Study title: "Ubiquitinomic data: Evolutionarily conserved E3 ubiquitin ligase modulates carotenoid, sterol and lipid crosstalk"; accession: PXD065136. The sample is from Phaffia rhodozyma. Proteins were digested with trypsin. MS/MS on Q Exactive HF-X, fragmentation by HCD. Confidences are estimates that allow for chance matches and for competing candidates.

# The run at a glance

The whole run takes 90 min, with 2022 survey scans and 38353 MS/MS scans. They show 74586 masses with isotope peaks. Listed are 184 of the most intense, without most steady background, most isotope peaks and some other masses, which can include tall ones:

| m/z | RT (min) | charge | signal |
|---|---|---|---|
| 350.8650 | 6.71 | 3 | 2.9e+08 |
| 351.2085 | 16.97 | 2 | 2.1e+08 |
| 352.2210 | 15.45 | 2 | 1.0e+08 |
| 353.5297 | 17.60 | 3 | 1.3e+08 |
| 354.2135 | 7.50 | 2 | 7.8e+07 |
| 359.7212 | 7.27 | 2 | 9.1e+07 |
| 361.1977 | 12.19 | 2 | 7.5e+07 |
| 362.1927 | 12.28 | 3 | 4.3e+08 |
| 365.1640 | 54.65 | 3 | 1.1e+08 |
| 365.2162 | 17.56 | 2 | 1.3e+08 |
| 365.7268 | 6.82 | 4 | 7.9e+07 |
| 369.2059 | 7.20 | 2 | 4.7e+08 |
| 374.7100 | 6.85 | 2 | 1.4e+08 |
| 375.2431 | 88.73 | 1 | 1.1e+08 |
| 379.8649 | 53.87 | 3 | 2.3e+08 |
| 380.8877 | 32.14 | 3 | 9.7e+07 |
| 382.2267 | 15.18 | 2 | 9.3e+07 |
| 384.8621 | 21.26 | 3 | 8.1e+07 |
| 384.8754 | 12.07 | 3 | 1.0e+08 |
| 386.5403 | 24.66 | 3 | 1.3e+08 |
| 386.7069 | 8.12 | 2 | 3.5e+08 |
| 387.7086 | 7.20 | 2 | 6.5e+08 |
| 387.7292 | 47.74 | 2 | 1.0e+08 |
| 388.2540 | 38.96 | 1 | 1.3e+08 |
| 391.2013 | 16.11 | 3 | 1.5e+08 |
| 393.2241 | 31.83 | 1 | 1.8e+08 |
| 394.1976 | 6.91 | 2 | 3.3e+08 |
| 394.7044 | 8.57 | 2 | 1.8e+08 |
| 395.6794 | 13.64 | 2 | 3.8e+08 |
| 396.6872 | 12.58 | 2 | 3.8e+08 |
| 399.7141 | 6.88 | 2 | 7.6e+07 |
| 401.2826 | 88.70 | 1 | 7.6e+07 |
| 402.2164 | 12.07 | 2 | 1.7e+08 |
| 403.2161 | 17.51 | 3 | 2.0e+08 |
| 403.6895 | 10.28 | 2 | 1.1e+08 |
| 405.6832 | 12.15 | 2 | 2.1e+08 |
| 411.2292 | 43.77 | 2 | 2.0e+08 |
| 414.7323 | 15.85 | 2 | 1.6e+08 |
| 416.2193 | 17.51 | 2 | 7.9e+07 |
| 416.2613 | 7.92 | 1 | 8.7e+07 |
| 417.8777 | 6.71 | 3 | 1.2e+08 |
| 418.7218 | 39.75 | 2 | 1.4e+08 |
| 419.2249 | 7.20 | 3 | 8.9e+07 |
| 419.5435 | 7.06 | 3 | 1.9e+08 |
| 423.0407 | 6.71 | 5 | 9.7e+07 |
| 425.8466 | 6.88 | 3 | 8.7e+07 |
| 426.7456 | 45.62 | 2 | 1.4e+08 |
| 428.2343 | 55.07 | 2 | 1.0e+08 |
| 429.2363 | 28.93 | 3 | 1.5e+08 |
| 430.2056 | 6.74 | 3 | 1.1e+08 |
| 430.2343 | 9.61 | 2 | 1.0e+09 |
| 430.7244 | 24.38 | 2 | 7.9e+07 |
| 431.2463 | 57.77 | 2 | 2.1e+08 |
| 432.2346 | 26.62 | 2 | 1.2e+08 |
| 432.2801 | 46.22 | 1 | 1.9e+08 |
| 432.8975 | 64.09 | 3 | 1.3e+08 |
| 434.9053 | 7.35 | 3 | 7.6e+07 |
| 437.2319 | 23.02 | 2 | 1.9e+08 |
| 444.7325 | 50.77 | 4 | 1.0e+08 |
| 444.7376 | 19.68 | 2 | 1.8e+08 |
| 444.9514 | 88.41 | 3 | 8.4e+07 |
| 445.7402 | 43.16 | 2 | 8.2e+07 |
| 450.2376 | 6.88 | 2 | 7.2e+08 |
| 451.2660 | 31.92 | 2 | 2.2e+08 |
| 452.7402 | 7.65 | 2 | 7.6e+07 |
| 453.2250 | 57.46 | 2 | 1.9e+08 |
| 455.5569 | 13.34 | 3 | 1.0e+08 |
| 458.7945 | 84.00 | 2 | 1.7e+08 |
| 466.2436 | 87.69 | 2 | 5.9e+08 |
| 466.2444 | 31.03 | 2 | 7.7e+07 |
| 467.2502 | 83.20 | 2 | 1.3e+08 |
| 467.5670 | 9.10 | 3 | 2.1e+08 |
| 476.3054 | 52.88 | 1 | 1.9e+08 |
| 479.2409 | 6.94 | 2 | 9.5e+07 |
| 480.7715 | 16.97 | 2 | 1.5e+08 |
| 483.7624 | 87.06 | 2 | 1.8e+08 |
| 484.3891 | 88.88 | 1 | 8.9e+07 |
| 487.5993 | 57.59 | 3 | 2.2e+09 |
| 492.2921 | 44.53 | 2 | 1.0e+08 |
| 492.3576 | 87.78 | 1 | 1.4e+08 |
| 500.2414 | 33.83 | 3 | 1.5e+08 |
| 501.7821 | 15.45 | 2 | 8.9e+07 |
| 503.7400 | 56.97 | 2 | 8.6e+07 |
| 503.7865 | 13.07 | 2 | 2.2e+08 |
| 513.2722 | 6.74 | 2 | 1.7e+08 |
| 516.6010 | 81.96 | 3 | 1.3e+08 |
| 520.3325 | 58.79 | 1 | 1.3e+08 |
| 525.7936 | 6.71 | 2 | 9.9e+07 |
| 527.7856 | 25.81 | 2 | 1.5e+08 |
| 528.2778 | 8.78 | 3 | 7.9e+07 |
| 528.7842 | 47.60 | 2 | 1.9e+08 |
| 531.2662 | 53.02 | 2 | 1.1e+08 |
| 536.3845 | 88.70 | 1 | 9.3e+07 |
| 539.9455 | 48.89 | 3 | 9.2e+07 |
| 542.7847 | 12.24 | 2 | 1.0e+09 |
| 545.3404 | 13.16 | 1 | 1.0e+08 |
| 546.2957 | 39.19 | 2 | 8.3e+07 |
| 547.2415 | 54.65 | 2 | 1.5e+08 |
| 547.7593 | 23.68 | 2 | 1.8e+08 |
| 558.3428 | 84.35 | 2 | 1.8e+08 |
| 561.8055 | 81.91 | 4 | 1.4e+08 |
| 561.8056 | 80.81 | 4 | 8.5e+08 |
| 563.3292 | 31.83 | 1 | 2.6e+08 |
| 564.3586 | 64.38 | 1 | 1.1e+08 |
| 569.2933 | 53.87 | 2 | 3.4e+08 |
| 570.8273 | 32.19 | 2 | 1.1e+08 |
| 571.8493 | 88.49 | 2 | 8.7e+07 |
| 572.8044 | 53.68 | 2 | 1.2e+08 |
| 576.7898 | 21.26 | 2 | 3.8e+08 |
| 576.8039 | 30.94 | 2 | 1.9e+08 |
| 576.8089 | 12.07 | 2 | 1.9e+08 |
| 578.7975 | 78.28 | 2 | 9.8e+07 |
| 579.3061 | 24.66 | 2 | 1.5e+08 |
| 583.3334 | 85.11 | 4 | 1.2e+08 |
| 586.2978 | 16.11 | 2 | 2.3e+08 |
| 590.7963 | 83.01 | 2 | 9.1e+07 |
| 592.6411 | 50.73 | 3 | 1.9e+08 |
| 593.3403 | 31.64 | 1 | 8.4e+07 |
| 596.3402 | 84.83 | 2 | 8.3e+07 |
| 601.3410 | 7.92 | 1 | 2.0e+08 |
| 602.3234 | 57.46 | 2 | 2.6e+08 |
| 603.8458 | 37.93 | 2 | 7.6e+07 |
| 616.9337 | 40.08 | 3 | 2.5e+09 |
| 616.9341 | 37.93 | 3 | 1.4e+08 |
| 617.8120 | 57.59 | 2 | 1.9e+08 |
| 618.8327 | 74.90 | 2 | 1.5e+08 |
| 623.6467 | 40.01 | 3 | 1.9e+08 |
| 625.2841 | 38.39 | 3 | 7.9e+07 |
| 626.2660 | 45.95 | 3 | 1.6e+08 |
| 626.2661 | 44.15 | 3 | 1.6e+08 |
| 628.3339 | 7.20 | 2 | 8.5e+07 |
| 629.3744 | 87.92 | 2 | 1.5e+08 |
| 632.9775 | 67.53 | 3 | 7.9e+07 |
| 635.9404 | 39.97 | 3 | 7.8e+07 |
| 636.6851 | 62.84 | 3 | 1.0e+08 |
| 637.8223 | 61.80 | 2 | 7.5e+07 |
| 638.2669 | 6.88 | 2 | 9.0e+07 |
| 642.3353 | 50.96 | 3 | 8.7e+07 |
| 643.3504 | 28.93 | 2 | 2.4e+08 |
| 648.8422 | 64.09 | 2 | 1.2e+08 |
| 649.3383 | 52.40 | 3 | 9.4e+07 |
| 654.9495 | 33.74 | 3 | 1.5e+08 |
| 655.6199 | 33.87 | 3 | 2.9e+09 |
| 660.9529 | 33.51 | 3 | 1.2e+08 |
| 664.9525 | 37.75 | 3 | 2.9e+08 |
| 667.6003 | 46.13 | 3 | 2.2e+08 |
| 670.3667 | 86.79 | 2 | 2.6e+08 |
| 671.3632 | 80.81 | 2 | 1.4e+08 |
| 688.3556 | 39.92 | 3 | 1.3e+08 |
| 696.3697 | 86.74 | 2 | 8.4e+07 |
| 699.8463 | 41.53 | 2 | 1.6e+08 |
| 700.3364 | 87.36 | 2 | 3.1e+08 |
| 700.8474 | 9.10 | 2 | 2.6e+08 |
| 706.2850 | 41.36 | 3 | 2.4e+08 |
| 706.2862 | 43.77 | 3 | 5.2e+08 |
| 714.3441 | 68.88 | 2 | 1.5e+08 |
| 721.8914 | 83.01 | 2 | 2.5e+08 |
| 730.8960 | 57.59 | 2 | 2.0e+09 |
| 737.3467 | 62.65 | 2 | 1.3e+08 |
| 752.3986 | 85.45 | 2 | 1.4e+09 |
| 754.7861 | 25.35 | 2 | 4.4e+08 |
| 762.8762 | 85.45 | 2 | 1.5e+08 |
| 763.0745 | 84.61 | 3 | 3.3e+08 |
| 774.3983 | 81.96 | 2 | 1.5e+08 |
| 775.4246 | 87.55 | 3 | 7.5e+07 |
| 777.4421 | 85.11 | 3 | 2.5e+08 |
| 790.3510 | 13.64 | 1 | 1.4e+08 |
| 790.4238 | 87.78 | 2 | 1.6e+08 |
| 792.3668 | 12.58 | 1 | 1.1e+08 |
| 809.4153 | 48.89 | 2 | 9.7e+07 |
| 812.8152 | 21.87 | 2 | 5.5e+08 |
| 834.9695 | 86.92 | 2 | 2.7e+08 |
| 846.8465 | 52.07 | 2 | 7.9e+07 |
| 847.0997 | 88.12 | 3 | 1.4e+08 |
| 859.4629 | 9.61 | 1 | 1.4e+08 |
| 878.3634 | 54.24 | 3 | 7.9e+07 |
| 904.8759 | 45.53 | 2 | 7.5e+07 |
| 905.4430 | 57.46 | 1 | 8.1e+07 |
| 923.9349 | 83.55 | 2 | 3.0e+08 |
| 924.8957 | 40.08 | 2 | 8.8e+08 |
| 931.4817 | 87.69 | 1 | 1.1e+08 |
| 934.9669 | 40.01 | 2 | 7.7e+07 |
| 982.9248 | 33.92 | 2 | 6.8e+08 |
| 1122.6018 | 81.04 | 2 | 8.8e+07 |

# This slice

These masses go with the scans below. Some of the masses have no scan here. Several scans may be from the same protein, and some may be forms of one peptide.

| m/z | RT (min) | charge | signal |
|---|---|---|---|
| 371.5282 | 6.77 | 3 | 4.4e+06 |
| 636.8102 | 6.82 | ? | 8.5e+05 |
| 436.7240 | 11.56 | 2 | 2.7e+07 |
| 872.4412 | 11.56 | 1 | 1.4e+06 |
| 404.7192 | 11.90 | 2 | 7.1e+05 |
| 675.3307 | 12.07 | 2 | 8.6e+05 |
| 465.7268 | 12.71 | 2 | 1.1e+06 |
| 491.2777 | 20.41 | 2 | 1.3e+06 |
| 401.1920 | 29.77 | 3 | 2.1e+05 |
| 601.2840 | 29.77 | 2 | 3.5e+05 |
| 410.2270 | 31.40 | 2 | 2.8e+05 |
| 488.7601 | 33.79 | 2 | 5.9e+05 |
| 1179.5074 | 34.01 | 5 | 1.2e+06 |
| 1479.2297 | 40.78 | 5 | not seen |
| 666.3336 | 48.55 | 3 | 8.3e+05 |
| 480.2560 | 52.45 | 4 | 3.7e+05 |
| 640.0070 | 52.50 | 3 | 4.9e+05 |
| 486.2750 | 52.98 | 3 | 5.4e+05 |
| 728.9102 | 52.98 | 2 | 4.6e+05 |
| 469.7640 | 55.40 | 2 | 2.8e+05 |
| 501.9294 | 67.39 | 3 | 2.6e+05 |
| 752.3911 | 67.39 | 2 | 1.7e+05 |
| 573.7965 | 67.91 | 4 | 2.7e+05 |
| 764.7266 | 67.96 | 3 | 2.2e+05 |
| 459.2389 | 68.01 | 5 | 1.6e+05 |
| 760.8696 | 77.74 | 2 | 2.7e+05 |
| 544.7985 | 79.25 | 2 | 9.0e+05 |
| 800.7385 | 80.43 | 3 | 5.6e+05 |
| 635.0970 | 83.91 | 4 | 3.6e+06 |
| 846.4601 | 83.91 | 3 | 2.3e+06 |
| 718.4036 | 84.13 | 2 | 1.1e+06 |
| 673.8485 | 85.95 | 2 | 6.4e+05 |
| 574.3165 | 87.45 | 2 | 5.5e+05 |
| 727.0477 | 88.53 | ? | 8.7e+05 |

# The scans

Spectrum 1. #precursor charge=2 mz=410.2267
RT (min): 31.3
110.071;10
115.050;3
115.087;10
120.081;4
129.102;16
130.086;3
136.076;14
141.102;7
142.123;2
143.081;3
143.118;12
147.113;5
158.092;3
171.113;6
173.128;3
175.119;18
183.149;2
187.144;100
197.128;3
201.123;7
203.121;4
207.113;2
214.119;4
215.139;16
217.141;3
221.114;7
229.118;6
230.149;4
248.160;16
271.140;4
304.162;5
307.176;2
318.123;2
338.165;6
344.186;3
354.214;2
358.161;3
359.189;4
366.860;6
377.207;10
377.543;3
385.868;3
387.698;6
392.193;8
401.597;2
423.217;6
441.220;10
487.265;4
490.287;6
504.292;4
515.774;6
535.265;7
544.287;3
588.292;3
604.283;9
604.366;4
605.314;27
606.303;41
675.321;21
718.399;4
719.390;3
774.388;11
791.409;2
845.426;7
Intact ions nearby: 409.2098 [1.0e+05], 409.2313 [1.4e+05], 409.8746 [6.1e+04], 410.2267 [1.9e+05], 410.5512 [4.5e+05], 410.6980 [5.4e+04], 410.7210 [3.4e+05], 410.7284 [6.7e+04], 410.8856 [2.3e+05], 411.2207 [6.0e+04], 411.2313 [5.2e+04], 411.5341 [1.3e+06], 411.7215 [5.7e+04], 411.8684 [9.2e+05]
Ion assignments: 147.113 is y(1) +K | 248.160 is y(2) +T | 490.287 is y(4) +LE | 605.314 is y(5) +D | 718.399 is y(6) +L | 215.139 is b(2) +TL | 129.102 is y(1)-H2O | 130.086 is y(1)-NH3 | 230.149 is y(2)-H2O | 359.189 is y(3)-H2O | 588.292 is y(5)-NH3 | 197.128 is b(2)-H2O | 187.144 is a(2) | 358.161 is internal DLE
Assignment: TLDLETK (very high)

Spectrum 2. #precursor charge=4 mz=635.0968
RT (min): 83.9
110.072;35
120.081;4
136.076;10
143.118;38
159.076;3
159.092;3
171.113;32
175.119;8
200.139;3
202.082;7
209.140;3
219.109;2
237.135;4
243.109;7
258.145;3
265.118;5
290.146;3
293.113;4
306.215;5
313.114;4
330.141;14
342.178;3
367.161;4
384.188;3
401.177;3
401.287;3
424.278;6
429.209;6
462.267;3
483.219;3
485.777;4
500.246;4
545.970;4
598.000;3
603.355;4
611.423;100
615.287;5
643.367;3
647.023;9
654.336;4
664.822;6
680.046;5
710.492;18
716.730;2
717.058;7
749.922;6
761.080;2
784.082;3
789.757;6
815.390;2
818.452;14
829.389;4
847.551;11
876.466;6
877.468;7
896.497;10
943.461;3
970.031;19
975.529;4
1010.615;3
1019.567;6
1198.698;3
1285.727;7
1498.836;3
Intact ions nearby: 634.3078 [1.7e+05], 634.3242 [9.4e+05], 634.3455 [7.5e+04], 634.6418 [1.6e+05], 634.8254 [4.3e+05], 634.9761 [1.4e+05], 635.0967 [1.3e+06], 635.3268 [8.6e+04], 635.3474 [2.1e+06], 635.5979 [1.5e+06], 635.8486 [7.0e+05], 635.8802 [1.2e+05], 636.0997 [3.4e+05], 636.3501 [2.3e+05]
Ion assignments: 175.119 is y(1) +R | 401.287 is y(3) +LL | 611.423 is y(5) +PL | 306.215 is y(5)^2 | 710.492 is y(6) +V | 847.551 is y(7) +H | 424.278 is y(7)^2 | 1010.615 is y(8) +Y | 1198.698 is y(10) +ST | 1285.727 is y(11) +S | 643.367 is y(11)^2 | 462.267 is y(12)^3 +V | 1498.836 is y(13) +N | 749.922 is y(13)^2 | 818.452 is y(14)^2 +H | 545.970 is y(14)^3 | 896.497 is y(16)^2 +GV | 598.000 is y(16)^3 | 970.031 is y(17)^2 +F | 647.023 is y(17)^3 | 1019.567 is y(18)^2 +V | 680.046 is y(18)^3 | 789.757 is y(21)^3 +SNQ | 171.113 is b(2) +VA | 258.145 is b(3) +S | 500.246 is b(5) +NQ | 483.219 is b(5)-NH3 | 143.118 is a(2) | 159.076 is internal AS | 202.082 is internal SN | 209.140 is internal VH-CO | 237.135 is internal VH | 243.109 is internal NQ | 265.118 is internal TY | 330.141 is internal SNQ | 342.178 is internal NQV | 401.177 is internal ASNQ | 429.209 is internal SNQV | 110.072 is immonium H | 120.081 is immonium F | 136.076 is immonium Y
Assignment: VASNQVFGVHNVSSTYHVPLLLR (very high)

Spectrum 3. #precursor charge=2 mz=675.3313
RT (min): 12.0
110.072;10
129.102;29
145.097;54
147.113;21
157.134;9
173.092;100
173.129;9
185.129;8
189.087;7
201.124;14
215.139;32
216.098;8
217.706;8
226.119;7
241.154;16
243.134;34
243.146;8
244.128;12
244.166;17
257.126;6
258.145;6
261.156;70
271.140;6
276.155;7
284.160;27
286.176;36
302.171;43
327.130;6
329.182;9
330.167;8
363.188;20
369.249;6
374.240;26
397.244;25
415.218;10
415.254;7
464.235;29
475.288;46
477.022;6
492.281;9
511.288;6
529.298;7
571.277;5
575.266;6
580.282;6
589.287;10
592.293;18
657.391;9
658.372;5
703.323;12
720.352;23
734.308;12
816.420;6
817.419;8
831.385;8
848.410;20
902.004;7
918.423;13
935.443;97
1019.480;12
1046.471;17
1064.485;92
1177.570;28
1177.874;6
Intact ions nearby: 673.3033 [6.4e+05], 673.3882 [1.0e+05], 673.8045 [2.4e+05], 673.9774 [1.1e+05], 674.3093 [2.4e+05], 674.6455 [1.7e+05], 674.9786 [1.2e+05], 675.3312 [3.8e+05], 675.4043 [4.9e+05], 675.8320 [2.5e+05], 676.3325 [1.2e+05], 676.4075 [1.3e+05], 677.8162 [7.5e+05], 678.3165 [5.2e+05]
Ion assignments: 147.113 is y(1) +K | 276.155 is y(2) +E | 363.188 is y(3) +S | 464.235 is y(4) +T | 592.293 is y(5) +Q | 720.352 is y(6) +Q | 848.410 is y(7) +Q | 935.443 is y(8) +S | 1064.485 is y(9) +E | 1177.570 is y(10) +I | 589.287 is y(10)^2 | 173.092 is b(2) +TA | 286.176 is b(3) +I | 415.218 is b(4) +E | 129.102 is y(1)-H2O | 258.145 is y(2)-H2O | 575.266 is y(5)-NH3 | 703.323 is y(6)-NH3 | 831.385 is y(7)-NH3 | 918.423 is y(8)-NH3 | 1046.471 is y(9)-H2O | 580.282 is y(10)-H2O^2 | 145.097 is a(2) | 157.134 is internal AI-CO | 185.129 is internal AI | 189.087 is internal TS | 215.139 is internal IE-CO | 216.098 is internal SQ | 243.134 is internal IE | 257.126 is internal QQ | 330.167 is internal IES
Assignment: TAIESQQQTSEK (very high)

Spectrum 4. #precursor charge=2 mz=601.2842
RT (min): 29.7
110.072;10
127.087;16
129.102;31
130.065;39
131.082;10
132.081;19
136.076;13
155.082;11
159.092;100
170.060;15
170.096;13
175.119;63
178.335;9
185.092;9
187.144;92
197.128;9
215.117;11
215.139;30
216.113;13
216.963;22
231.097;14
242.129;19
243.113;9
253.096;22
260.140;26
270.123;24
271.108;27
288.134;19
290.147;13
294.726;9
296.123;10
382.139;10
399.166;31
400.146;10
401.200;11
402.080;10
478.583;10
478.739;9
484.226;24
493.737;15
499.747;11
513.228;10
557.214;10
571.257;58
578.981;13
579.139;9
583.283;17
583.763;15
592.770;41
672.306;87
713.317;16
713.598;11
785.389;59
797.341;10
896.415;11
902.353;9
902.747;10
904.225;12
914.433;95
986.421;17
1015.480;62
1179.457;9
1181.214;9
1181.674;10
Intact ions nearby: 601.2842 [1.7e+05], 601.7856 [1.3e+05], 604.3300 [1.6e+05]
Ion assignments: 175.119 is y(1) +R | 290.147 is y(2) +D | 484.226 is y(4) +GH | 571.257 is y(5) +S | 672.306 is y(6) +T | 785.389 is y(7) +L | 914.433 is y(8) +E | 1015.480 is y(9) +T | 288.134 is b(2) +WT | 896.415 is y(8)-H2O | 270.123 is b(2)-H2O | 399.166 is b(3)-H2O | 260.140 is a(2) | 592.770 is p-NH3^2 | 187.144 is internal LT-CO | 197.128 is internal LT-H2O | 215.139 is internal LT | 231.097 is internal TE | 110.072 is immonium H | 159.092 is immonium W
Assignment: WTELTSGHDR (very high)

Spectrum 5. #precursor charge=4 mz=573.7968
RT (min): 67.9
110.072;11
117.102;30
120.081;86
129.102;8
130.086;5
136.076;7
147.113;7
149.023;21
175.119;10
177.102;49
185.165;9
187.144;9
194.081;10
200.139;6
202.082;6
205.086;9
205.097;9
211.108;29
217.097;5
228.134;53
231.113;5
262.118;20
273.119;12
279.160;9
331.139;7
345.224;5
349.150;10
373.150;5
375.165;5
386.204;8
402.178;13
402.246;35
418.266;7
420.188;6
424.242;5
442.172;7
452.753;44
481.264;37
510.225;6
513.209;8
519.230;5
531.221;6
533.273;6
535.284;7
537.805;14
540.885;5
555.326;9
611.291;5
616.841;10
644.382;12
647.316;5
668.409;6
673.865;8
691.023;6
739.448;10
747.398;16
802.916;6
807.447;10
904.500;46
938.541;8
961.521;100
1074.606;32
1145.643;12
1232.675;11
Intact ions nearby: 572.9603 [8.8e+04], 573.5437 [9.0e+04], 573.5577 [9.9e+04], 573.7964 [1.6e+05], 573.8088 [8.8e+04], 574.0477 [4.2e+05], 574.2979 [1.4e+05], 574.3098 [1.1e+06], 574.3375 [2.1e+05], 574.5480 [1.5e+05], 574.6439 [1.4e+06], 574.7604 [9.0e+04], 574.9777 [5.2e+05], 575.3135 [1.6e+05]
Ion assignments: 147.113 is y(1) +K | 418.266 is y(4) +TGI | 555.326 is y(5) +H | 668.409 is y(6) +L | 739.448 is y(7) +A | 938.541 is y(9) +AQ | 205.097 is b(2) +GF | 129.102 is y(1)-H2O | 130.086 is y(1)-NH3 | 177.102 is a(2) | 110.072 is immonium H | 120.081 is immonium F
Assignment: GFFNQNHTHGTLAQALHTGIK (high)

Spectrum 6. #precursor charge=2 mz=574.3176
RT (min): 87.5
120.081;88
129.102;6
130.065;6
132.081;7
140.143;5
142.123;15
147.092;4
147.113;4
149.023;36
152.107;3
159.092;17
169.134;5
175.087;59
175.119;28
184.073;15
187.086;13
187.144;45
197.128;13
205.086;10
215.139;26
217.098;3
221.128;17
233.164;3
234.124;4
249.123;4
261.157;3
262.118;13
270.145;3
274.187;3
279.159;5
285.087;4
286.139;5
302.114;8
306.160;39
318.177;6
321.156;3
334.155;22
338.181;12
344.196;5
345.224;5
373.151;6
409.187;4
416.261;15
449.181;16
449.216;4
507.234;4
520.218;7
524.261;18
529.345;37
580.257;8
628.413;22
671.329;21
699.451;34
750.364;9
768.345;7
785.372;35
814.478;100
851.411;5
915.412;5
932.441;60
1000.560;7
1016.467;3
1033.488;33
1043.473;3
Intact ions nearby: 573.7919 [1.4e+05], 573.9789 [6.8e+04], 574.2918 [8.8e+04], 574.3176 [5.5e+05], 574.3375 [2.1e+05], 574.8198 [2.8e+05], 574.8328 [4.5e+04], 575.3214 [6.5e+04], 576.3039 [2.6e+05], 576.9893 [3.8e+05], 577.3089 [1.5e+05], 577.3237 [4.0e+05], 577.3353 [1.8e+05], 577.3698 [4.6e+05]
Ion assignments: 175.119 is y(1) +R | 274.187 is y(2) +V | 345.224 is y(3) +A | 416.261 is y(4) +A | 529.345 is y(5) +L | 628.413 is y(6) +V | 699.451 is y(7) +A | 814.478 is y(8) +D | 1000.560 is y(9) +W | 334.155 is b(2) +FW | 449.181 is b(3) +D | 520.218 is b(4) +A | 306.160 is a(2) | 286.139 is internal DAV | 302.114 is internal WD | 373.151 is internal WDA | 120.081 is immonium F | 159.092 is immonium W
Assignment: FWDAVLAAVR (very high)

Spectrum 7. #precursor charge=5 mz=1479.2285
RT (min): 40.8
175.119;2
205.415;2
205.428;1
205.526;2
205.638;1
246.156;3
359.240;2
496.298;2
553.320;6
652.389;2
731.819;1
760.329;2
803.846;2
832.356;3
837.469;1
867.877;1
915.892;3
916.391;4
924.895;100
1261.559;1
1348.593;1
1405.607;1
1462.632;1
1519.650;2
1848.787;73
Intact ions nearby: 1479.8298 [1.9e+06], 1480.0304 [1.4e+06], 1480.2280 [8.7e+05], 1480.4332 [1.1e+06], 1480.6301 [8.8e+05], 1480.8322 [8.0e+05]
Ion assignments: no assignments
Assignment: unassigned

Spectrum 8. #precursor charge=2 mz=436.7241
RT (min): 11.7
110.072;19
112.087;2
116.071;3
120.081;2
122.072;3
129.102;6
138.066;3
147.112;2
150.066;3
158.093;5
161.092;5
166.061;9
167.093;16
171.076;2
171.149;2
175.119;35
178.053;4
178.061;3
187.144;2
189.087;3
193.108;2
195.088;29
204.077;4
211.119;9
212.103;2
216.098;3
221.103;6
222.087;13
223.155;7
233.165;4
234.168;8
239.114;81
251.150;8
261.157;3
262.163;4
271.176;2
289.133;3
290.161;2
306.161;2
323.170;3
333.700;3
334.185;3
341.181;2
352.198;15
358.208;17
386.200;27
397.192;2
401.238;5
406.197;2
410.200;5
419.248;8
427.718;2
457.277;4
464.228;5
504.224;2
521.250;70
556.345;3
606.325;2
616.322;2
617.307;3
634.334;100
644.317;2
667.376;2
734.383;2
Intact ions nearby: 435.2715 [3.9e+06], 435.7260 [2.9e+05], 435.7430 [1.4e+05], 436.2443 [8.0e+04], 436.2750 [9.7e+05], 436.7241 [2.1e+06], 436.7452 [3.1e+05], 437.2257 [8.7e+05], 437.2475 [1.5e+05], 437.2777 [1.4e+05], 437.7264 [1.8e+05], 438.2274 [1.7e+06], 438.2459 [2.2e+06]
Ion assignments: 175.119 is y(1) +R | 306.161 is y(2) +M | 464.228 is y(4) +GT | 521.250 is y(5) +G | 634.334 is y(6) +L | 386.200 is y(7)^2 +H | 239.114 is b(2) +TH | 352.198 is b(3) +L | 158.093 is y(1)-NH3 | 289.133 is y(2)-NH3 | 504.224 is y(5)-NH3 | 616.322 is y(6)-H2O | 617.307 is y(6)-NH3 | 221.103 is b(2)-H2O | 334.185 is b(3)-H2O | 211.119 is a(2) | 427.718 is p-H2O^2 | 216.098 is internal GGT | 223.155 is internal HL-CO | 251.150 is internal HL | 110.072 is immonium H | 112.087 is immonium R-NH3
Assignment: THLGGTMR (high)

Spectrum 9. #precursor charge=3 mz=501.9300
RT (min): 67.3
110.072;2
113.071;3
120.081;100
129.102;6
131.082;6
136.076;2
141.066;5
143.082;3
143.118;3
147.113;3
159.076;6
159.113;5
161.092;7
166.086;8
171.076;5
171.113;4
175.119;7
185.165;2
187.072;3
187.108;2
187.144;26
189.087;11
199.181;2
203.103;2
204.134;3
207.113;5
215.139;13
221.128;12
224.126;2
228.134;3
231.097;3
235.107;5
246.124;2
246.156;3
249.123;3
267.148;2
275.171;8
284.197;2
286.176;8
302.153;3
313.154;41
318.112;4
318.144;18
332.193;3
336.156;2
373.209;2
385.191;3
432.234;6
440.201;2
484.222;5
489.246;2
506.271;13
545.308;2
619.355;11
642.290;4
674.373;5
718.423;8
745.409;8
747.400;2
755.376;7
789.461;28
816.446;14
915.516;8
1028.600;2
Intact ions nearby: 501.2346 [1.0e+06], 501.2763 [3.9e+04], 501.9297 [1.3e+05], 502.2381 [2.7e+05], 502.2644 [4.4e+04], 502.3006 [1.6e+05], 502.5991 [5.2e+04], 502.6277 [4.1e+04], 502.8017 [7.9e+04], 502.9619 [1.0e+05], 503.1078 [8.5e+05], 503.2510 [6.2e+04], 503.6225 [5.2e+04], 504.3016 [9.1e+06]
Ion assignments: 175.119 is y(1) +R | 246.156 is y(2) +A | 432.234 is y(3) +W | 674.373 is y(4) +K(gg) | 745.409 is y(5) +A | 373.209 is y(5)^2 | 816.446 is y(6) +A | 915.516 is y(7) +V | 1028.600 is y(8) +I | 159.076 is b(2) +GT | 141.066 is b(2)-H2O | 131.082 is a(2)
Assignment: GTEGMIVAAK(gg)WAR (high)

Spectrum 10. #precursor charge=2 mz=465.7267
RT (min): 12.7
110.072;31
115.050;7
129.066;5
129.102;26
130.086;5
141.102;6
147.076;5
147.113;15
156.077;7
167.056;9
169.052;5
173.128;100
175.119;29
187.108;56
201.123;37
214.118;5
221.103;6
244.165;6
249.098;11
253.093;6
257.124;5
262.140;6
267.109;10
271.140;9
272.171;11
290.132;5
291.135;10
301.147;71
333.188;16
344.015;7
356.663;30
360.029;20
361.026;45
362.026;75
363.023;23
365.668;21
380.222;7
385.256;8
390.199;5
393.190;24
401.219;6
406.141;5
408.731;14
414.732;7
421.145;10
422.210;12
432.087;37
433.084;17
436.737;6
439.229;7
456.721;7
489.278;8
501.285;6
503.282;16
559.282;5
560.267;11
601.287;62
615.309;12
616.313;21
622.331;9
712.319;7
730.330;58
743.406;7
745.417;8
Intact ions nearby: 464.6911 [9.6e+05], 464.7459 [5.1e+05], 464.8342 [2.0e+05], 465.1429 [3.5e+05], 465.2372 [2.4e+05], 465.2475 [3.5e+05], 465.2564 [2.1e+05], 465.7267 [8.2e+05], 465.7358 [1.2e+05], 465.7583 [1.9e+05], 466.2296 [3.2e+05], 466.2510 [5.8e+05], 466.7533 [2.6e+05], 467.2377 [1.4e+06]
Ion assignments: 175.119 is y(1) +R | 393.190 is y(3) +SM | 601.287 is y(5) +HA | 301.147 is y(5)^2 | 730.330 is y(6) +E | 365.668 is y(6)^2 | 422.210 is y(7)^2 +L | 201.123 is b(2) +SL | 712.319 is y(6)-H2O | 356.663 is y(6)-H2O^2 | 173.128 is a(2) | 456.721 is p-H2O^2 | 249.098 is internal EH-H2O | 267.109 is internal EH | 110.072 is immonium H
Assignment: SLEHASMR (moderate)

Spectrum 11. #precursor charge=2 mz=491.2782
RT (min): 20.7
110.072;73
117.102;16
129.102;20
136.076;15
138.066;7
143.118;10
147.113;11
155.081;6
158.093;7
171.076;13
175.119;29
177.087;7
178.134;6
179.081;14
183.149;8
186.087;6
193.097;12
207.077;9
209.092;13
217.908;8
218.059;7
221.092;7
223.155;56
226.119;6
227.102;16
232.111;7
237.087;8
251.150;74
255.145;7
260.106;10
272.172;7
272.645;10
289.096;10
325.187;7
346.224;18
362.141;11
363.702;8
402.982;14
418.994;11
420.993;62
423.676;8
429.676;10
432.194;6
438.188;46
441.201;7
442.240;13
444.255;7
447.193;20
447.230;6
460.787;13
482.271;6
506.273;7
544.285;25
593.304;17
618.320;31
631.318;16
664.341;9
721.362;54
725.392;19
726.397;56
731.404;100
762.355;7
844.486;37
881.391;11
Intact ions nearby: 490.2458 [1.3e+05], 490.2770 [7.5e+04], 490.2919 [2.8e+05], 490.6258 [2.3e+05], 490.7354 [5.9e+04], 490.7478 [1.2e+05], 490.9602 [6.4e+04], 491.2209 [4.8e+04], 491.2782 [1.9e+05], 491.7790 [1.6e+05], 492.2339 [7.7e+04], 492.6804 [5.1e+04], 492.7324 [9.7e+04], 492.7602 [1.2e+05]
Ion assignments: 175.119 is y(1) +R | 444.255 is y(4) +PAT | 618.320 is y(6) +SS | 731.404 is y(7) +L | 844.486 is y(8) +L | 251.150 is b(2) +HL | 158.093 is y(1)-NH3 | 346.224 is b(3)-H2O | 223.155 is a(2) | 482.271 is p-H2O^2 | 110.072 is immonium H
Assignment: HLLSSPATR (very high)

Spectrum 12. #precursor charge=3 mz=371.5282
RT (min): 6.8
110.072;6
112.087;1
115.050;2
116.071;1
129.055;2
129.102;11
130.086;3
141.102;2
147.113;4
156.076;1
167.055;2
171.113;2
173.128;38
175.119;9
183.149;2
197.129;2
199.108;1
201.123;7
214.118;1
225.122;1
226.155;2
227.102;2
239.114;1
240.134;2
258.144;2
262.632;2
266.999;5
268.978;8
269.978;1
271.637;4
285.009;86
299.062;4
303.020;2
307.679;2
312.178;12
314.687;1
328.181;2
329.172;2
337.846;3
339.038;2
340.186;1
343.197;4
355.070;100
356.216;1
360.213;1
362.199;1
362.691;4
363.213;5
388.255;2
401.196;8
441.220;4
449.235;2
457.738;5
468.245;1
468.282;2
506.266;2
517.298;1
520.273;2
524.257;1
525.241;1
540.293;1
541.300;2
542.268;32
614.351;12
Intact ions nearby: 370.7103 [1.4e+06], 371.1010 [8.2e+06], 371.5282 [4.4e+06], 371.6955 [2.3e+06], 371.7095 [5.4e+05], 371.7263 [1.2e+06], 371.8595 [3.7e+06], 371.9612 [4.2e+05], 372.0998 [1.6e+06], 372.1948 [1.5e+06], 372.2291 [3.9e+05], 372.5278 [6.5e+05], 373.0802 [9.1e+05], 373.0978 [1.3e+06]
Ion assignments: 175.119 is y(1) +R | 312.178 is y(2) +H | 449.235 is y(3) +H | 225.122 is y(3)^2 | 520.273 is y(4) +A | 329.172 is y(5)^2 +H | 457.738 is y(8)^2 +LSG | 506.266 is y(9)^2 +P | 337.846 is y(9)^3 | 199.108 is b(2) +TP | 171.113 is a(2) | 110.072 is immonium H | 112.087 is immonium R-NH3
Assignment: TPLSGHAHHR (high)

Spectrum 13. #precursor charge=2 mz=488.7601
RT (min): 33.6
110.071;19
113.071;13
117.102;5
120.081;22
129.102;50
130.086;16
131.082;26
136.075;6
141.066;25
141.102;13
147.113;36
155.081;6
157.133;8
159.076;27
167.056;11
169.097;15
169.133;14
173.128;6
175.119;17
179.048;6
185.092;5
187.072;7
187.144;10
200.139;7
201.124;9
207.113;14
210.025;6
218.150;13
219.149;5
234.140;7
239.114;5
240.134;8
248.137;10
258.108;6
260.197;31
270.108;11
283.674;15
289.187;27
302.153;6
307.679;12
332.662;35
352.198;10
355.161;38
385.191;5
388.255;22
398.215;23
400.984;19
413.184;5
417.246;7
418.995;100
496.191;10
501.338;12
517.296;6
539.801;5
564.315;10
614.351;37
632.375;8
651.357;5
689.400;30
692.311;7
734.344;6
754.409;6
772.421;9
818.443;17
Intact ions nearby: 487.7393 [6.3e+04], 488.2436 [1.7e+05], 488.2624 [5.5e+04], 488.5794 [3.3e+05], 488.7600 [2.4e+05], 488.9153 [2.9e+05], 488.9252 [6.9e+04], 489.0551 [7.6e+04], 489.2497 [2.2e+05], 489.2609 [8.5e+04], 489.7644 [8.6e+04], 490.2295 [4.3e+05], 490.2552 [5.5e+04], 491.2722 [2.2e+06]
Relative to scan 9, the neutral mass is about 527.26 Da lighter. Recurring here: scan 9's b(2). Shifted by that mass: scan 9's y(4) to 147.113 (y(1) here), y(5) to 218.150 (y(2) here), y(6) to 289.187 (y(3) here), y(7) to 388.255 (y(4) here), y(8) to 501.338 (y(5) here).
Ion assignments: 147.113 is y(1) +K | 218.150 is y(2) +A | 289.187 is y(3) +A | 388.255 is y(4) +V | 501.338 is y(5) +I | 632.375 is y(6) +M | 689.400 is y(7) +G | 818.443 is y(8) +E | 159.076 is b(2) +GT | 129.102 is y(1)-H2O | 130.086 is y(1)-NH3 | 200.139 is y(2)-H2O | 201.124 is y(2)-NH3 | 141.066 is b(2)-H2O | 270.108 is b(3)-H2O | 131.082 is a(2) | 302.153 is internal GMI
Assignment: GTEGMIVAAK (very high)

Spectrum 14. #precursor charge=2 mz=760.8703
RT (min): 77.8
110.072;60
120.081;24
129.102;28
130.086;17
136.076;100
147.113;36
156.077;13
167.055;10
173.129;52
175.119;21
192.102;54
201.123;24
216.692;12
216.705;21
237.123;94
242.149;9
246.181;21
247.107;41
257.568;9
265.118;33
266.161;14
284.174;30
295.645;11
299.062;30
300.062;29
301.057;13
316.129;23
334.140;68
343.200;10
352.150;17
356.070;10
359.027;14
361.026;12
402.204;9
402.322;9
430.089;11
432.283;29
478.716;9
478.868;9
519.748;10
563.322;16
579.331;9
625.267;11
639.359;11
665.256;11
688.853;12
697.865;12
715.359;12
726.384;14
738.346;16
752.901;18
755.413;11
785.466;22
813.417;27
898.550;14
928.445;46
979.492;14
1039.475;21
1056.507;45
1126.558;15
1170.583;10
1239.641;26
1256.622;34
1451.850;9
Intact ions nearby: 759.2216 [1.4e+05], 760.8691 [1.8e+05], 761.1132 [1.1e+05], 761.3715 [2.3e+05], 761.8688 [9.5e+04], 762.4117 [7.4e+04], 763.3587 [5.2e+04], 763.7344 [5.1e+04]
Ion assignments: 147.113 is y(1) +K | 246.181 is y(2) +V | 432.283 is y(4) +SV | 563.322 is y(5) +M | 726.384 is y(6) +Y | 813.417 is y(7) +S | 928.445 is y(8) +D | 1056.507 is y(9) +Q | 1256.622 is y(11) +SL | 265.118 is b(2) +YT | 352.150 is b(3) +S | 129.102 is y(1)-H2O | 130.086 is y(1)-NH3 | 1039.475 is y(9)-NH3 | 519.748 is y(9)-H2O^2 | 247.107 is b(2)-H2O | 334.140 is b(3)-H2O | 237.123 is a(2) | 173.129 is internal SL-CO | 201.123 is internal SL | 242.149 is internal LQ | 136.076 is immonium Y
Assignment: YTSLQDSYMSVVK (very high)

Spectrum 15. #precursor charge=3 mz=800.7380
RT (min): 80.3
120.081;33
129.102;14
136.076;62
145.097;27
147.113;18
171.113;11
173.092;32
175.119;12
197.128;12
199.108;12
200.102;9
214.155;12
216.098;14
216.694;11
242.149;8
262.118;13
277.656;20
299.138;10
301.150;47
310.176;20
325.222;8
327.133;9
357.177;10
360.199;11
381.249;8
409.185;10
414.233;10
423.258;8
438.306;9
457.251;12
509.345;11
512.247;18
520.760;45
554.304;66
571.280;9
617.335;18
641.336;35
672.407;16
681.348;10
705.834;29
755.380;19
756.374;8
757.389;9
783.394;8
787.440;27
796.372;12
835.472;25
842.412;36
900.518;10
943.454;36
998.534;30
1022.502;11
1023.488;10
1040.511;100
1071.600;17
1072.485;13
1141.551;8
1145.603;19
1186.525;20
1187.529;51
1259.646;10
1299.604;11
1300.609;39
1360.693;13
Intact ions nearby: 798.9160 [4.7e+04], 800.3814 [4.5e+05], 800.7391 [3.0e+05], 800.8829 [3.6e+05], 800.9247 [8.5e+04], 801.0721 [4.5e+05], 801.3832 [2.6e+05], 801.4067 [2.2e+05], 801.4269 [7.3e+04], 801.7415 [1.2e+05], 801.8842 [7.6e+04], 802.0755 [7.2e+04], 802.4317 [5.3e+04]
Ion assignments: 175.119 is y(1) +R | 360.199 is y(3) +NA | 457.251 is y(4) +P | 554.304 is y(5) +P | 277.656 is y(5)^2 | 641.336 is y(6) +S | 755.380 is y(7) +N | 842.412 is y(8) +S | 943.454 is y(9) +T | 1040.511 is y(10) +P | 520.760 is y(10)^2 | 1141.551 is y(11) +T | 571.280 is y(11)^2 | 325.222 is b(3) +KPV | 438.306 is b(4) +L | 509.345 is b(5) +A | 672.407 is b(6) +Y | 835.472 is b(7) +Y | 998.534 is b(8) +Y | 1145.603 is b(9) +F | 1259.646 is b(10) +N | 1360.693 is b(11) +T | 1022.502 is y(10)-H2O | 1023.488 is y(10)-NH3 | 512.247 is y(10)-NH3^2 | 171.113 is internal TP-CO | 197.128 is internal PV | 199.108 is internal TP | 216.098 is internal NT | 262.118 is internal FN | 299.138 is internal YY-CO | 327.133 is internal YY | 381.249 is internal PVLA | 120.081 is immonium F | 136.076 is immonium Y
Assignment: KPVLAYYYFNTPTSNSPPNAR (very high)
Probably co-isolated: TAQLDQFDEELYK (2+), giving 147.113 is y(1) | 173.092 is b(2) | 301.150 is b(3) | 310.176 is y(2) | 414.233 is b(4) | 423.258 is y(3) | 681.348 is y(5) | 796.372 is y(6) | 1186.525 is y(9) | 1299.604 is y(10)

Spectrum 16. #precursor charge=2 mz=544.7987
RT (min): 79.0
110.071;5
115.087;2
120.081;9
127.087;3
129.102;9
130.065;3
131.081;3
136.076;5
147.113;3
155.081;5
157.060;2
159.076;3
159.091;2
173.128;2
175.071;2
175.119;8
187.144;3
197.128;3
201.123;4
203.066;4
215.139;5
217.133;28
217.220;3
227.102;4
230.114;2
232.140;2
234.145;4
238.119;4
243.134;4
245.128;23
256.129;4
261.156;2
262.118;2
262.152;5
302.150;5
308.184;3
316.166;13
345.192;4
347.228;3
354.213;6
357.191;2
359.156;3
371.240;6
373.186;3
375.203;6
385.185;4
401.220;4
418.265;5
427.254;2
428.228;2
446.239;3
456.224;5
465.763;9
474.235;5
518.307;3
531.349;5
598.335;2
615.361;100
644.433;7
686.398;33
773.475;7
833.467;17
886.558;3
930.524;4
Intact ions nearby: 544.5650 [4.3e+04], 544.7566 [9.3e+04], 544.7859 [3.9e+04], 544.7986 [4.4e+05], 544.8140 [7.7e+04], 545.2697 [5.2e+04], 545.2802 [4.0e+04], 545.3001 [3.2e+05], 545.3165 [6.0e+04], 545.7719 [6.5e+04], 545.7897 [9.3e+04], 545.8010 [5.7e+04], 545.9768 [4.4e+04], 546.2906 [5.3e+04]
Ion assignments: 175.119 is y(1) +R | 371.240 is y(3) +PV | 518.307 is y(4) +F | 615.361 is y(5) +P | 308.184 is y(5)^2 | 686.398 is y(6) +A | 833.467 is y(7) +F | 930.524 is y(8) +P | 465.763 is y(8)^2 | 159.076 is b(2) +TG | 256.129 is b(3) +P | 474.235 is b(5) +FA | 354.213 is y(3)-NH3 | 598.335 is y(5)-NH3 | 238.119 is b(3)-H2O | 385.185 is b(4)-H2O | 456.224 is b(5)-H2O | 131.081 is a(2) | 446.239 is a(5) | 127.087 is internal GP-CO | 155.081 is internal GP | 197.128 is internal PV | 217.133 is internal PF-CO | 245.128 is internal PF | 302.150 is internal GPF | 316.166 is internal PFA | 373.186 is internal GPFA | 120.081 is immonium F
Assignment: TGPFAPFPVR (very high)
Probably co-isolated: SDIELIALSK (2+), giving 147.113 is y(1) | 203.066 is b(2) | 234.145 is y(2) | 347.228 is y(3) | 418.265 is y(4) | 531.349 is y(5) | 644.433 is y(6) | 773.475 is y(7) | 886.558 is y(8)

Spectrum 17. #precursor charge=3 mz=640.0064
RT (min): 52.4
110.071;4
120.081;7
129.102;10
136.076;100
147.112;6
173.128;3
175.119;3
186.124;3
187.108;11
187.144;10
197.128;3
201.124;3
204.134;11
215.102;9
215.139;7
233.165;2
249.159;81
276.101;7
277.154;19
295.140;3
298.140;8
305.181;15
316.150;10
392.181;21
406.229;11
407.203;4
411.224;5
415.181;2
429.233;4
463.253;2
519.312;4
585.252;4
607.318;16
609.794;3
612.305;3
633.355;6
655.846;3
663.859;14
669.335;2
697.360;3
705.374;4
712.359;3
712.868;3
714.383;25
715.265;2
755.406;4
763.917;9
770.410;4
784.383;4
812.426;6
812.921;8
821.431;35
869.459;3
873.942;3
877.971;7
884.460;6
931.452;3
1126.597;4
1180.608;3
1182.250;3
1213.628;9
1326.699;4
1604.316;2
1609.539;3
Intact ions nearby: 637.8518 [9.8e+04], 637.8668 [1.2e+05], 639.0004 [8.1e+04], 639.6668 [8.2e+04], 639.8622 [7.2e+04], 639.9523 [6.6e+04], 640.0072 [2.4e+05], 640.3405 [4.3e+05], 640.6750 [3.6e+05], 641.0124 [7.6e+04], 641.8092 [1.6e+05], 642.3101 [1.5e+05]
Ion assignments: 147.112 is y(1) +K | 204.134 is y(2) +G | 305.181 is y(3) +T | 406.229 is y(4) +T | 519.312 is y(5) +L | 633.355 is y(6) +N | 770.410 is y(7) +H | 884.460 is y(8) +N | 1126.597 is y(9) +K(gg) | 1213.628 is y(10) +S | 607.318 is y(10)^2 | 1326.699 is y(11) +L | 663.859 is y(11)^2 | 714.383 is y(12)^2 +T | 763.917 is y(13)^2 +V | 821.431 is y(14)^2 +D | 877.971 is y(15)^2 +L | 277.154 is b(2) +YL | 392.181 is b(3) +D | 705.374 is b(6) +VTL | 129.102 is y(1)-H2O | 186.124 is y(2)-H2O | 187.108 is y(2)-NH3 | 755.406 is y(13)-NH3^2 | 812.426 is y(14)-H2O^2 | 812.921 is y(14)-NH3^2 | 869.459 is y(15)-NH3^2 | 249.159 is a(2) | 173.128 is internal VT-CO | 187.144 is internal TL-CO | 197.128 is internal TL-H2O | 201.124 is internal VT | 215.102 is internal DV | 215.139 is internal TL | 298.140 is internal DVT-H2O | 316.150 is internal DVT | 429.233 is internal LDVT | 110.071 is immonium H | 136.076 is immonium Y
Assignment: YLDVTLSK(gg)NHNLTTGK (very high)

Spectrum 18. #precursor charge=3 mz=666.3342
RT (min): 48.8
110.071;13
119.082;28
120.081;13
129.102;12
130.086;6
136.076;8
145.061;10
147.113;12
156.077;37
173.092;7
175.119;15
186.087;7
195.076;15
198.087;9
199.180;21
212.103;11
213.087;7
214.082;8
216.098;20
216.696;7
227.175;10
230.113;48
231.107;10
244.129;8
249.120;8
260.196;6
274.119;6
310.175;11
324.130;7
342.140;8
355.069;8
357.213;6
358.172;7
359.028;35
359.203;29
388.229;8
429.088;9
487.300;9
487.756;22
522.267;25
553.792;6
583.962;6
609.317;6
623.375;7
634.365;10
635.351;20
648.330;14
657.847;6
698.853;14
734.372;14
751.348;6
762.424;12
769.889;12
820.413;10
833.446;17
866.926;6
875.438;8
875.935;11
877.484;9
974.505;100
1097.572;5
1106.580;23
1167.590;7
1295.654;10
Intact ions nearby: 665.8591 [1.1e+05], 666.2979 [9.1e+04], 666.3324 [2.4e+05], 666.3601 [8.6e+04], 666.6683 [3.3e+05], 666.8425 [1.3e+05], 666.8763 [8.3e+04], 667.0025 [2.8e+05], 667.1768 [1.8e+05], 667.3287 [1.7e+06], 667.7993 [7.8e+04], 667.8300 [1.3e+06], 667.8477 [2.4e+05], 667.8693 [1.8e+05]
Ion assignments: 156.077 is y(1) +H | 1167.590 is y(10) | 1295.654 is y(12) +GA | 648.330 is y(12)^2 | 698.853 is y(13)^2 +T | 734.372 is y(14)^2 +A | 769.889 is y(15)^2 +A | 820.413 is y(16)^2 +T | 230.113 is b(2) +TQ | 358.172 is b(3) +Q | 324.130 is y(3)-NH3 | 875.438 is y(17)-H2O^2 | 875.935 is y(17)-NH3^2 | 212.103 is b(2)-H2O | 213.087 is b(2)-NH3 | 244.129 is internal TAA | 110.071 is immonium H
Assignment: TQQTAATGATEVRPLMGQH (high)
Probably co-isolated: GSSQPDQFVNVR (2+), giving 145.061 is b(2) | 175.119 is y(1) | 388.229 is y(3) | 487.300 is y(4) | 634.365 is y(5) | 762.424 is y(6) | 974.505 is y(8)

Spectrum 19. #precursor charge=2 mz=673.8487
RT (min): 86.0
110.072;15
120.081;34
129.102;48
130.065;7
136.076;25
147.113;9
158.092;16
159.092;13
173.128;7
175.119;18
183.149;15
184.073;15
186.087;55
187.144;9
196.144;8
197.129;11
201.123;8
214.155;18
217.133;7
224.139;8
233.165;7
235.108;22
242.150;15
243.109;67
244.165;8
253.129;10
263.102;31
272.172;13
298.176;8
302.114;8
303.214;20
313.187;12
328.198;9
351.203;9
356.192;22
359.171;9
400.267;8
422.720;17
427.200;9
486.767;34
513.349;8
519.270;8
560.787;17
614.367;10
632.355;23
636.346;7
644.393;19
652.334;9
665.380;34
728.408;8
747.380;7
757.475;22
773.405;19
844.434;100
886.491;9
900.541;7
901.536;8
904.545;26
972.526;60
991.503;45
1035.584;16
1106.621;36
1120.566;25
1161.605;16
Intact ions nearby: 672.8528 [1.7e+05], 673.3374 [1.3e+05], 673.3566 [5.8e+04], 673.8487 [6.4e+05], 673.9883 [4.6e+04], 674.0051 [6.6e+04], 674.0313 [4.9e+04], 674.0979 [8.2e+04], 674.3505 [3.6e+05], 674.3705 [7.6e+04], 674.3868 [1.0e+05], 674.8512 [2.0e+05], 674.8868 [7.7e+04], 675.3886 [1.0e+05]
Ion assignments: 175.119 is y(1) +R | 519.270 is y(4) +IAC(cam) | 632.355 is y(5) +I | 747.380 is y(6) +D | 844.434 is y(7) +P | 422.720 is y(7)^2 | 991.503 is y(8) +F | 1161.605 is y(10) +GL | 186.087 is b(2) +NA | 243.109 is b(3) +G | 356.192 is b(4) +L | 158.092 is a(2) | 328.198 is a(4) | 120.081 is immonium F
Assignment: NAGLFPDIIAC(cam)R (very high)
Probably co-isolated: QLAMFLMLKPR (2+), giving 242.150 is b(2) | 272.172 is y(2) | 313.187 is b(3) | 400.267 is y(3) | 513.349 is y(4) | 644.393 is y(5) | 757.475 is y(6) | 904.545 is y(7) | 1035.584 is y(8) | 1106.621 is y(9)

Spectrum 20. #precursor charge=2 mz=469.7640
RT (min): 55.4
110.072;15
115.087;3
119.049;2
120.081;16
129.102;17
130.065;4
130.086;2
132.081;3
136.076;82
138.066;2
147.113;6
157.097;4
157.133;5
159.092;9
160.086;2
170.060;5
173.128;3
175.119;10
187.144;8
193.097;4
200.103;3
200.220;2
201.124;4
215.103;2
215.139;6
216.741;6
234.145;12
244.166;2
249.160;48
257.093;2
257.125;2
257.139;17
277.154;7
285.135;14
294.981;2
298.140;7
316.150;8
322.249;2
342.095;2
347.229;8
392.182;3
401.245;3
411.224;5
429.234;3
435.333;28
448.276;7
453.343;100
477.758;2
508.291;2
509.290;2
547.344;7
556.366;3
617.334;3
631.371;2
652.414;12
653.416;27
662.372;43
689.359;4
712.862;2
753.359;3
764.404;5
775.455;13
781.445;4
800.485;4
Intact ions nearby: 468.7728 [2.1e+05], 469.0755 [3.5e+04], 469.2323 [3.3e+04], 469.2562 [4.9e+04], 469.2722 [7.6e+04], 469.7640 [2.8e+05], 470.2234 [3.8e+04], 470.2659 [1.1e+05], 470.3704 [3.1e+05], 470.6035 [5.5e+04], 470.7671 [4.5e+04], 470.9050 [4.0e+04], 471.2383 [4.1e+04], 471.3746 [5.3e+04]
Relative to scan 17, this peptide measures about 979.48 Da lighter. The peaks in common include scan 17's b(2), b(3) and y(1). Shifted by that mass: that scan's y(10) to 234.145 (y(2) here).
Ion assignments: 147.113 is y(1) +K | 234.145 is y(2) +S | 347.229 is y(3) +L | 448.276 is y(4) +T | 547.344 is y(5) +V | 662.372 is y(6) +D | 775.455 is y(7) +L | 277.154 is b(2) +YL | 392.182 is b(3) +D | 129.102 is y(1)-H2O | 130.086 is y(1)-NH3 | 249.160 is a(2) | 298.140 is internal DVT-H2O | 316.150 is internal DVT | 429.234 is internal LDVT | 136.076 is immonium Y
Assignment: YLDVTLSK (very high)

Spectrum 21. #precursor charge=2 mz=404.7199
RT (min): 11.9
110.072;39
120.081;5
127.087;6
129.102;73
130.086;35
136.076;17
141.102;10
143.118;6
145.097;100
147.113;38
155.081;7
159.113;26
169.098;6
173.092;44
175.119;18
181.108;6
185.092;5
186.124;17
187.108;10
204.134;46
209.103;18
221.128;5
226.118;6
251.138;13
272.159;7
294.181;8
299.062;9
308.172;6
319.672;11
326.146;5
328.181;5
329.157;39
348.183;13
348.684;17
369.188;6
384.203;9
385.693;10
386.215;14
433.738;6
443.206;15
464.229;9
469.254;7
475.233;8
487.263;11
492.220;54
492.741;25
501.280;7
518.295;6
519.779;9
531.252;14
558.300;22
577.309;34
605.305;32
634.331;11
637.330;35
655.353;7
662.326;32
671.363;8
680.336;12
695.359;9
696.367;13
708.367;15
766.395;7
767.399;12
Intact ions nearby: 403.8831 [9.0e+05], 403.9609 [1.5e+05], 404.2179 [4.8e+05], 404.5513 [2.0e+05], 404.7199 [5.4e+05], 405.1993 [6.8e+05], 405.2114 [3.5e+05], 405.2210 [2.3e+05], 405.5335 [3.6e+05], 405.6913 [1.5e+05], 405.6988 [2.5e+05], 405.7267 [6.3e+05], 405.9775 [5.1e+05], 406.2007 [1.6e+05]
Ion assignments: 147.113 is y(1) +K | 204.134 is y(2) +G | 329.157 is b(3) +RGD | 492.220 is b(4) +Y | 605.305 is b(5) +L | 662.326 is b(6) +G | 129.102 is y(1)-H2O | 130.086 is y(1)-NH3 | 186.124 is y(2)-H2O | 187.108 is y(2)-NH3 | 577.309 is a(5) | 634.331 is a(6) | 136.076 is immonium Y
Assignment: RGDYLGK (high)

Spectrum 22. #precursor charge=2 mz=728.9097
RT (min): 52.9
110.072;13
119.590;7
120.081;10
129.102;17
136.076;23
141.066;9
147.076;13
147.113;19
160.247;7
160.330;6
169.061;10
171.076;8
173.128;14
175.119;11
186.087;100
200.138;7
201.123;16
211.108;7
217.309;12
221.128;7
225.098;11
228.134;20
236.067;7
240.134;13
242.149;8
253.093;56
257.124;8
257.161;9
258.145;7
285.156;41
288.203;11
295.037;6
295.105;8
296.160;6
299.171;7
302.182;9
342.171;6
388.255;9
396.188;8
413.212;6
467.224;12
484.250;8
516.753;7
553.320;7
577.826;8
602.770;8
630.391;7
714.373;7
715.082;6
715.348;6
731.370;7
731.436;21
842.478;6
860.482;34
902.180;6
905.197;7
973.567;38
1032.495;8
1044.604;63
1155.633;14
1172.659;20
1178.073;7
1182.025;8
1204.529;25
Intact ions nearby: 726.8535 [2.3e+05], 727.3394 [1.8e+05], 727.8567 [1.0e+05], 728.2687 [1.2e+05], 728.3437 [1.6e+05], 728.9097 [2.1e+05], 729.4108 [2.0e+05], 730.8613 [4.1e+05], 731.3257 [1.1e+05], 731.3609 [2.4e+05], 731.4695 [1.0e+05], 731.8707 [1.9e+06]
Ion assignments: 147.113 is y(1) +K | 388.255 is y(3) +LQ | 630.391 is y(4) +K(gg) | 731.436 is y(5) +T | 860.482 is y(6) +E | 973.567 is y(7) +L | 1044.604 is y(8) +A | 1172.659 is y(9) +Q | 186.087 is b(2) +AN | 285.156 is b(3) +V | 413.212 is b(4) +Q | 484.250 is b(5) +A | 129.102 is y(1)-H2O | 258.145 is y(2)-NH3 | 842.478 is y(6)-H2O | 1155.633 is y(9)-NH3 | 577.826 is y(9)-H2O^2 | 169.061 is b(2)-NH3 | 396.188 is b(4)-NH3 | 467.224 is b(5)-NH3 | 257.161 is a(3) | 200.138 is internal VQ-CO | 228.134 is internal VQ | 242.149 is internal LQ | 299.171 is internal VQA
Assignment: ANVQALETK(gg)LQK (very high)

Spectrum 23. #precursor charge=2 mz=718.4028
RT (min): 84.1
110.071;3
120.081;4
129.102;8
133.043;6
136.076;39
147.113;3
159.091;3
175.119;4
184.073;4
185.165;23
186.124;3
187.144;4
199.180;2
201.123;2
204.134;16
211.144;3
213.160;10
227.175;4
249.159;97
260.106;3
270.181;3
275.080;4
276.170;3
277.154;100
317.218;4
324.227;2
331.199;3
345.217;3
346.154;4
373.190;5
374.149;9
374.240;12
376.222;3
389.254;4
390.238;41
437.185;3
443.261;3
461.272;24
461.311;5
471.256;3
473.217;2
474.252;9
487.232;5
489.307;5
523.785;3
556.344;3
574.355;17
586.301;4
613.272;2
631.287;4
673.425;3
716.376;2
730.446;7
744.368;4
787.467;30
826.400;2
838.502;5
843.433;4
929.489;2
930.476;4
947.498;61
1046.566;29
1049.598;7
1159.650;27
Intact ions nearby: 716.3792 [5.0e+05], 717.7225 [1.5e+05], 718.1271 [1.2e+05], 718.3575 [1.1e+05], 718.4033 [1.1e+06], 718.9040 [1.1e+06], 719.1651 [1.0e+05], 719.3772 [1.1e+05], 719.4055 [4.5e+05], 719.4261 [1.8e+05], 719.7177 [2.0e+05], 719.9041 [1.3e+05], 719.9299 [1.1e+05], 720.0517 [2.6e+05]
Ion assignments: 147.113 is y(1) +K | 204.134 is y(2) +G | 317.218 is y(3) +I | 374.240 is y(4) +G | 461.272 is y(5) +S | 574.355 is y(6) +I | 673.425 is y(7) +V | 730.446 is y(8) +G | 787.467 is y(9) +G | 947.498 is y(10) +C(cam) | 474.252 is y(10)^2 | 1046.566 is y(11) +V | 523.785 is y(11)^2 | 1159.650 is y(12) +L | 277.154 is b(2) +YI | 390.238 is b(3) +L | 489.307 is b(4) +V | 129.102 is y(1)-H2O | 186.124 is y(2)-H2O | 443.261 is y(5)-H2O | 556.344 is y(6)-H2O | 929.489 is y(10)-H2O | 930.476 is y(10)-NH3 | 249.159 is a(2) | 461.311 is a(4) | 185.165 is internal LV-CO | 199.180 is internal IL-CO | 201.123 is internal IS | 213.160 is internal LV | 227.175 is internal IL | 260.106 is internal VC(cam) | 270.181 is internal GVI | 275.080 is internal C(cam)GG | 373.190 is internal LVC(cam) | 374.149 is internal VC(cam)GG | 133.043 is immonium C(cam) | 136.076 is immonium Y
Assignment: YILVC(cam)GGVISGIGK (very high)

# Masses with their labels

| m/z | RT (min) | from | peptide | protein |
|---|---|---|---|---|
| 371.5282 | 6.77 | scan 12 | TPLSGHAHHR | Protein phosphatase 2A regulatory subunit A and related proteins (A0A0F7SQ24) |
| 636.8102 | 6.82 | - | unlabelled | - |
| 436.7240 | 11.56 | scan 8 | THLGGTMR | CTP synthase (A0A0F7SNE7) |
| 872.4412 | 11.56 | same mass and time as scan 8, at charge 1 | THLGGTMR | CTP synthase (A0A0F7SNE7) |
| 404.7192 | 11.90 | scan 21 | RGDYLGK | CTP synthase (A0A0F7SNE7) |
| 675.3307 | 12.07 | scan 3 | TAIESQQQTSEK | Uncharacterized protein (A0A0F7SVN5) |
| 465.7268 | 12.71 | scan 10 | SLEHASMR (uncertain) | CTP synthase (A0A0F7SNE7), if the peptide is right |
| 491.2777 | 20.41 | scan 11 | HLLSSPATR | Xpg i-region protein (A0A0F7SG56) |
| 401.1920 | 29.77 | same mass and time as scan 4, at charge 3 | WTELTSGHDR | CTP synthase (A0A0F7SNE7) |
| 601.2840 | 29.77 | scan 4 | WTELTSGHDR | CTP synthase (A0A0F7SNE7) |
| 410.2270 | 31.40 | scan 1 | TLDLETK | Uncharacterized protein (A0A0F7SVN5) |
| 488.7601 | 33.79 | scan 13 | GTEGMIVAAK | CTP synthase (A0A0F7SNE7) |
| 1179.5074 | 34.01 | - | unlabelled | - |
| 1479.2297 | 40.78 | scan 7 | unlabelled | - |
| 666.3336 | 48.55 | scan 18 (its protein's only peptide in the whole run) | TQQTAATGATEVRPLMGQH | Uncharacterized protein (A0A0F7SUE9) (rests on one peptide) |
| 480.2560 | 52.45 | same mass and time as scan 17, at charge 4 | YLDVTLSK(gg)NHNLTTGK | CTP synthase (A0A0F7SNE7) |
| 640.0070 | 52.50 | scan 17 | YLDVTLSK(gg)NHNLTTGK | CTP synthase (A0A0F7SNE7) |
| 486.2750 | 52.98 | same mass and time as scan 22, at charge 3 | ANVQALETK(gg)LQK | Uncharacterized protein (A0A0F7SVN5) |
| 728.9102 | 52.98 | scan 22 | ANVQALETK(gg)LQK | Uncharacterized protein (A0A0F7SVN5) |
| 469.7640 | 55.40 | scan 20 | YLDVTLSK | CTP synthase (A0A0F7SNE7) |
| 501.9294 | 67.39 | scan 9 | GTEGMIVAAK(gg)WAR | CTP synthase (A0A0F7SNE7) |
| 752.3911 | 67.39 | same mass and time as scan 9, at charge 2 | GTEGMIVAAK(gg)WAR | CTP synthase (A0A0F7SNE7) |
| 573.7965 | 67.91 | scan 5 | GFFNQNHTHGTLAQALHTGIK | Xpg i-region protein (A0A0F7SG56) |
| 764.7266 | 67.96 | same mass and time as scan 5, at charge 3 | GFFNQNHTHGTLAQALHTGIK | Xpg i-region protein (A0A0F7SG56) |
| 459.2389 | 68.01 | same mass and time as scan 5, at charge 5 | GFFNQNHTHGTLAQALHTGIK | Xpg i-region protein (A0A0F7SG56) |
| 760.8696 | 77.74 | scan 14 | YTSLQDSYMSVVK | CTP synthase (A0A0F7SNE7) |
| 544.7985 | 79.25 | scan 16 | TGPFAPFPVR | Protein phosphatase 2A regulatory subunit A and related proteins (A0A0F7SQ24) |
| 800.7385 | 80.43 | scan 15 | KPVLAYYYFNTPTSNSPPNAR | Xpg i-region protein (A0A0F7SG56) |
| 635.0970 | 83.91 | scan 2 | VASNQVFGVHNVSSTYHVPLLLR | CTP synthase (A0A0F7SNE7) |
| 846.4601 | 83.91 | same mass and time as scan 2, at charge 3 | VASNQVFGVHNVSSTYHVPLLLR | CTP synthase (A0A0F7SNE7) |
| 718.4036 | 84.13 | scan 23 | YILVC(cam)GGVISGIGK | CTP synthase (A0A0F7SNE7) |
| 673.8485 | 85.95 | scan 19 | NAGLFPDIIAC(cam)R | CTP synthase (A0A0F7SNE7) |
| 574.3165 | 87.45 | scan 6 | FWDAVLAAVR | Xpg i-region protein (A0A0F7SG56) |
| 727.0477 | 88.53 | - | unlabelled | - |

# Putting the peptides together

- Scans 1, 3 and 22: 3 peptides of Uncharacterized protein (A0A0F7SVN5, Phaffia rhodozyma). These scans cover residues 539-550, 1062-1068 and 1217-1228 of its 1489 residues.
- Scans 2, 4, 8, 9, 13, 14, 17, 19, 20, 21 and 23: 11 peptides of CTP synthase (A0A0F7SNE7, Phaffia rhodozyma). These scans cover residues 4-17, 78-93, 104-110, 205-216, 235-257, 291-300, 313-325, 383-395 and 448-455 of its 613 residues. Scan 10 may belong here too.
- Scans 5, 6, 11 and 15: 4 peptides of Xpg i-region protein (A0A0F7SG56, Phaffia rhodozyma). These scans cover residues 38-46, 421-441, 551-571 and 762-771 of its 810 residues.
- Scans 12 and 16: 2 peptides of Protein phosphatase 2A regulatory subunit A and related proteins (A0A0F7SQ24, Phaffia rhodozyma). These scans cover residues 395-404 and 636-645 of its 1984 residues.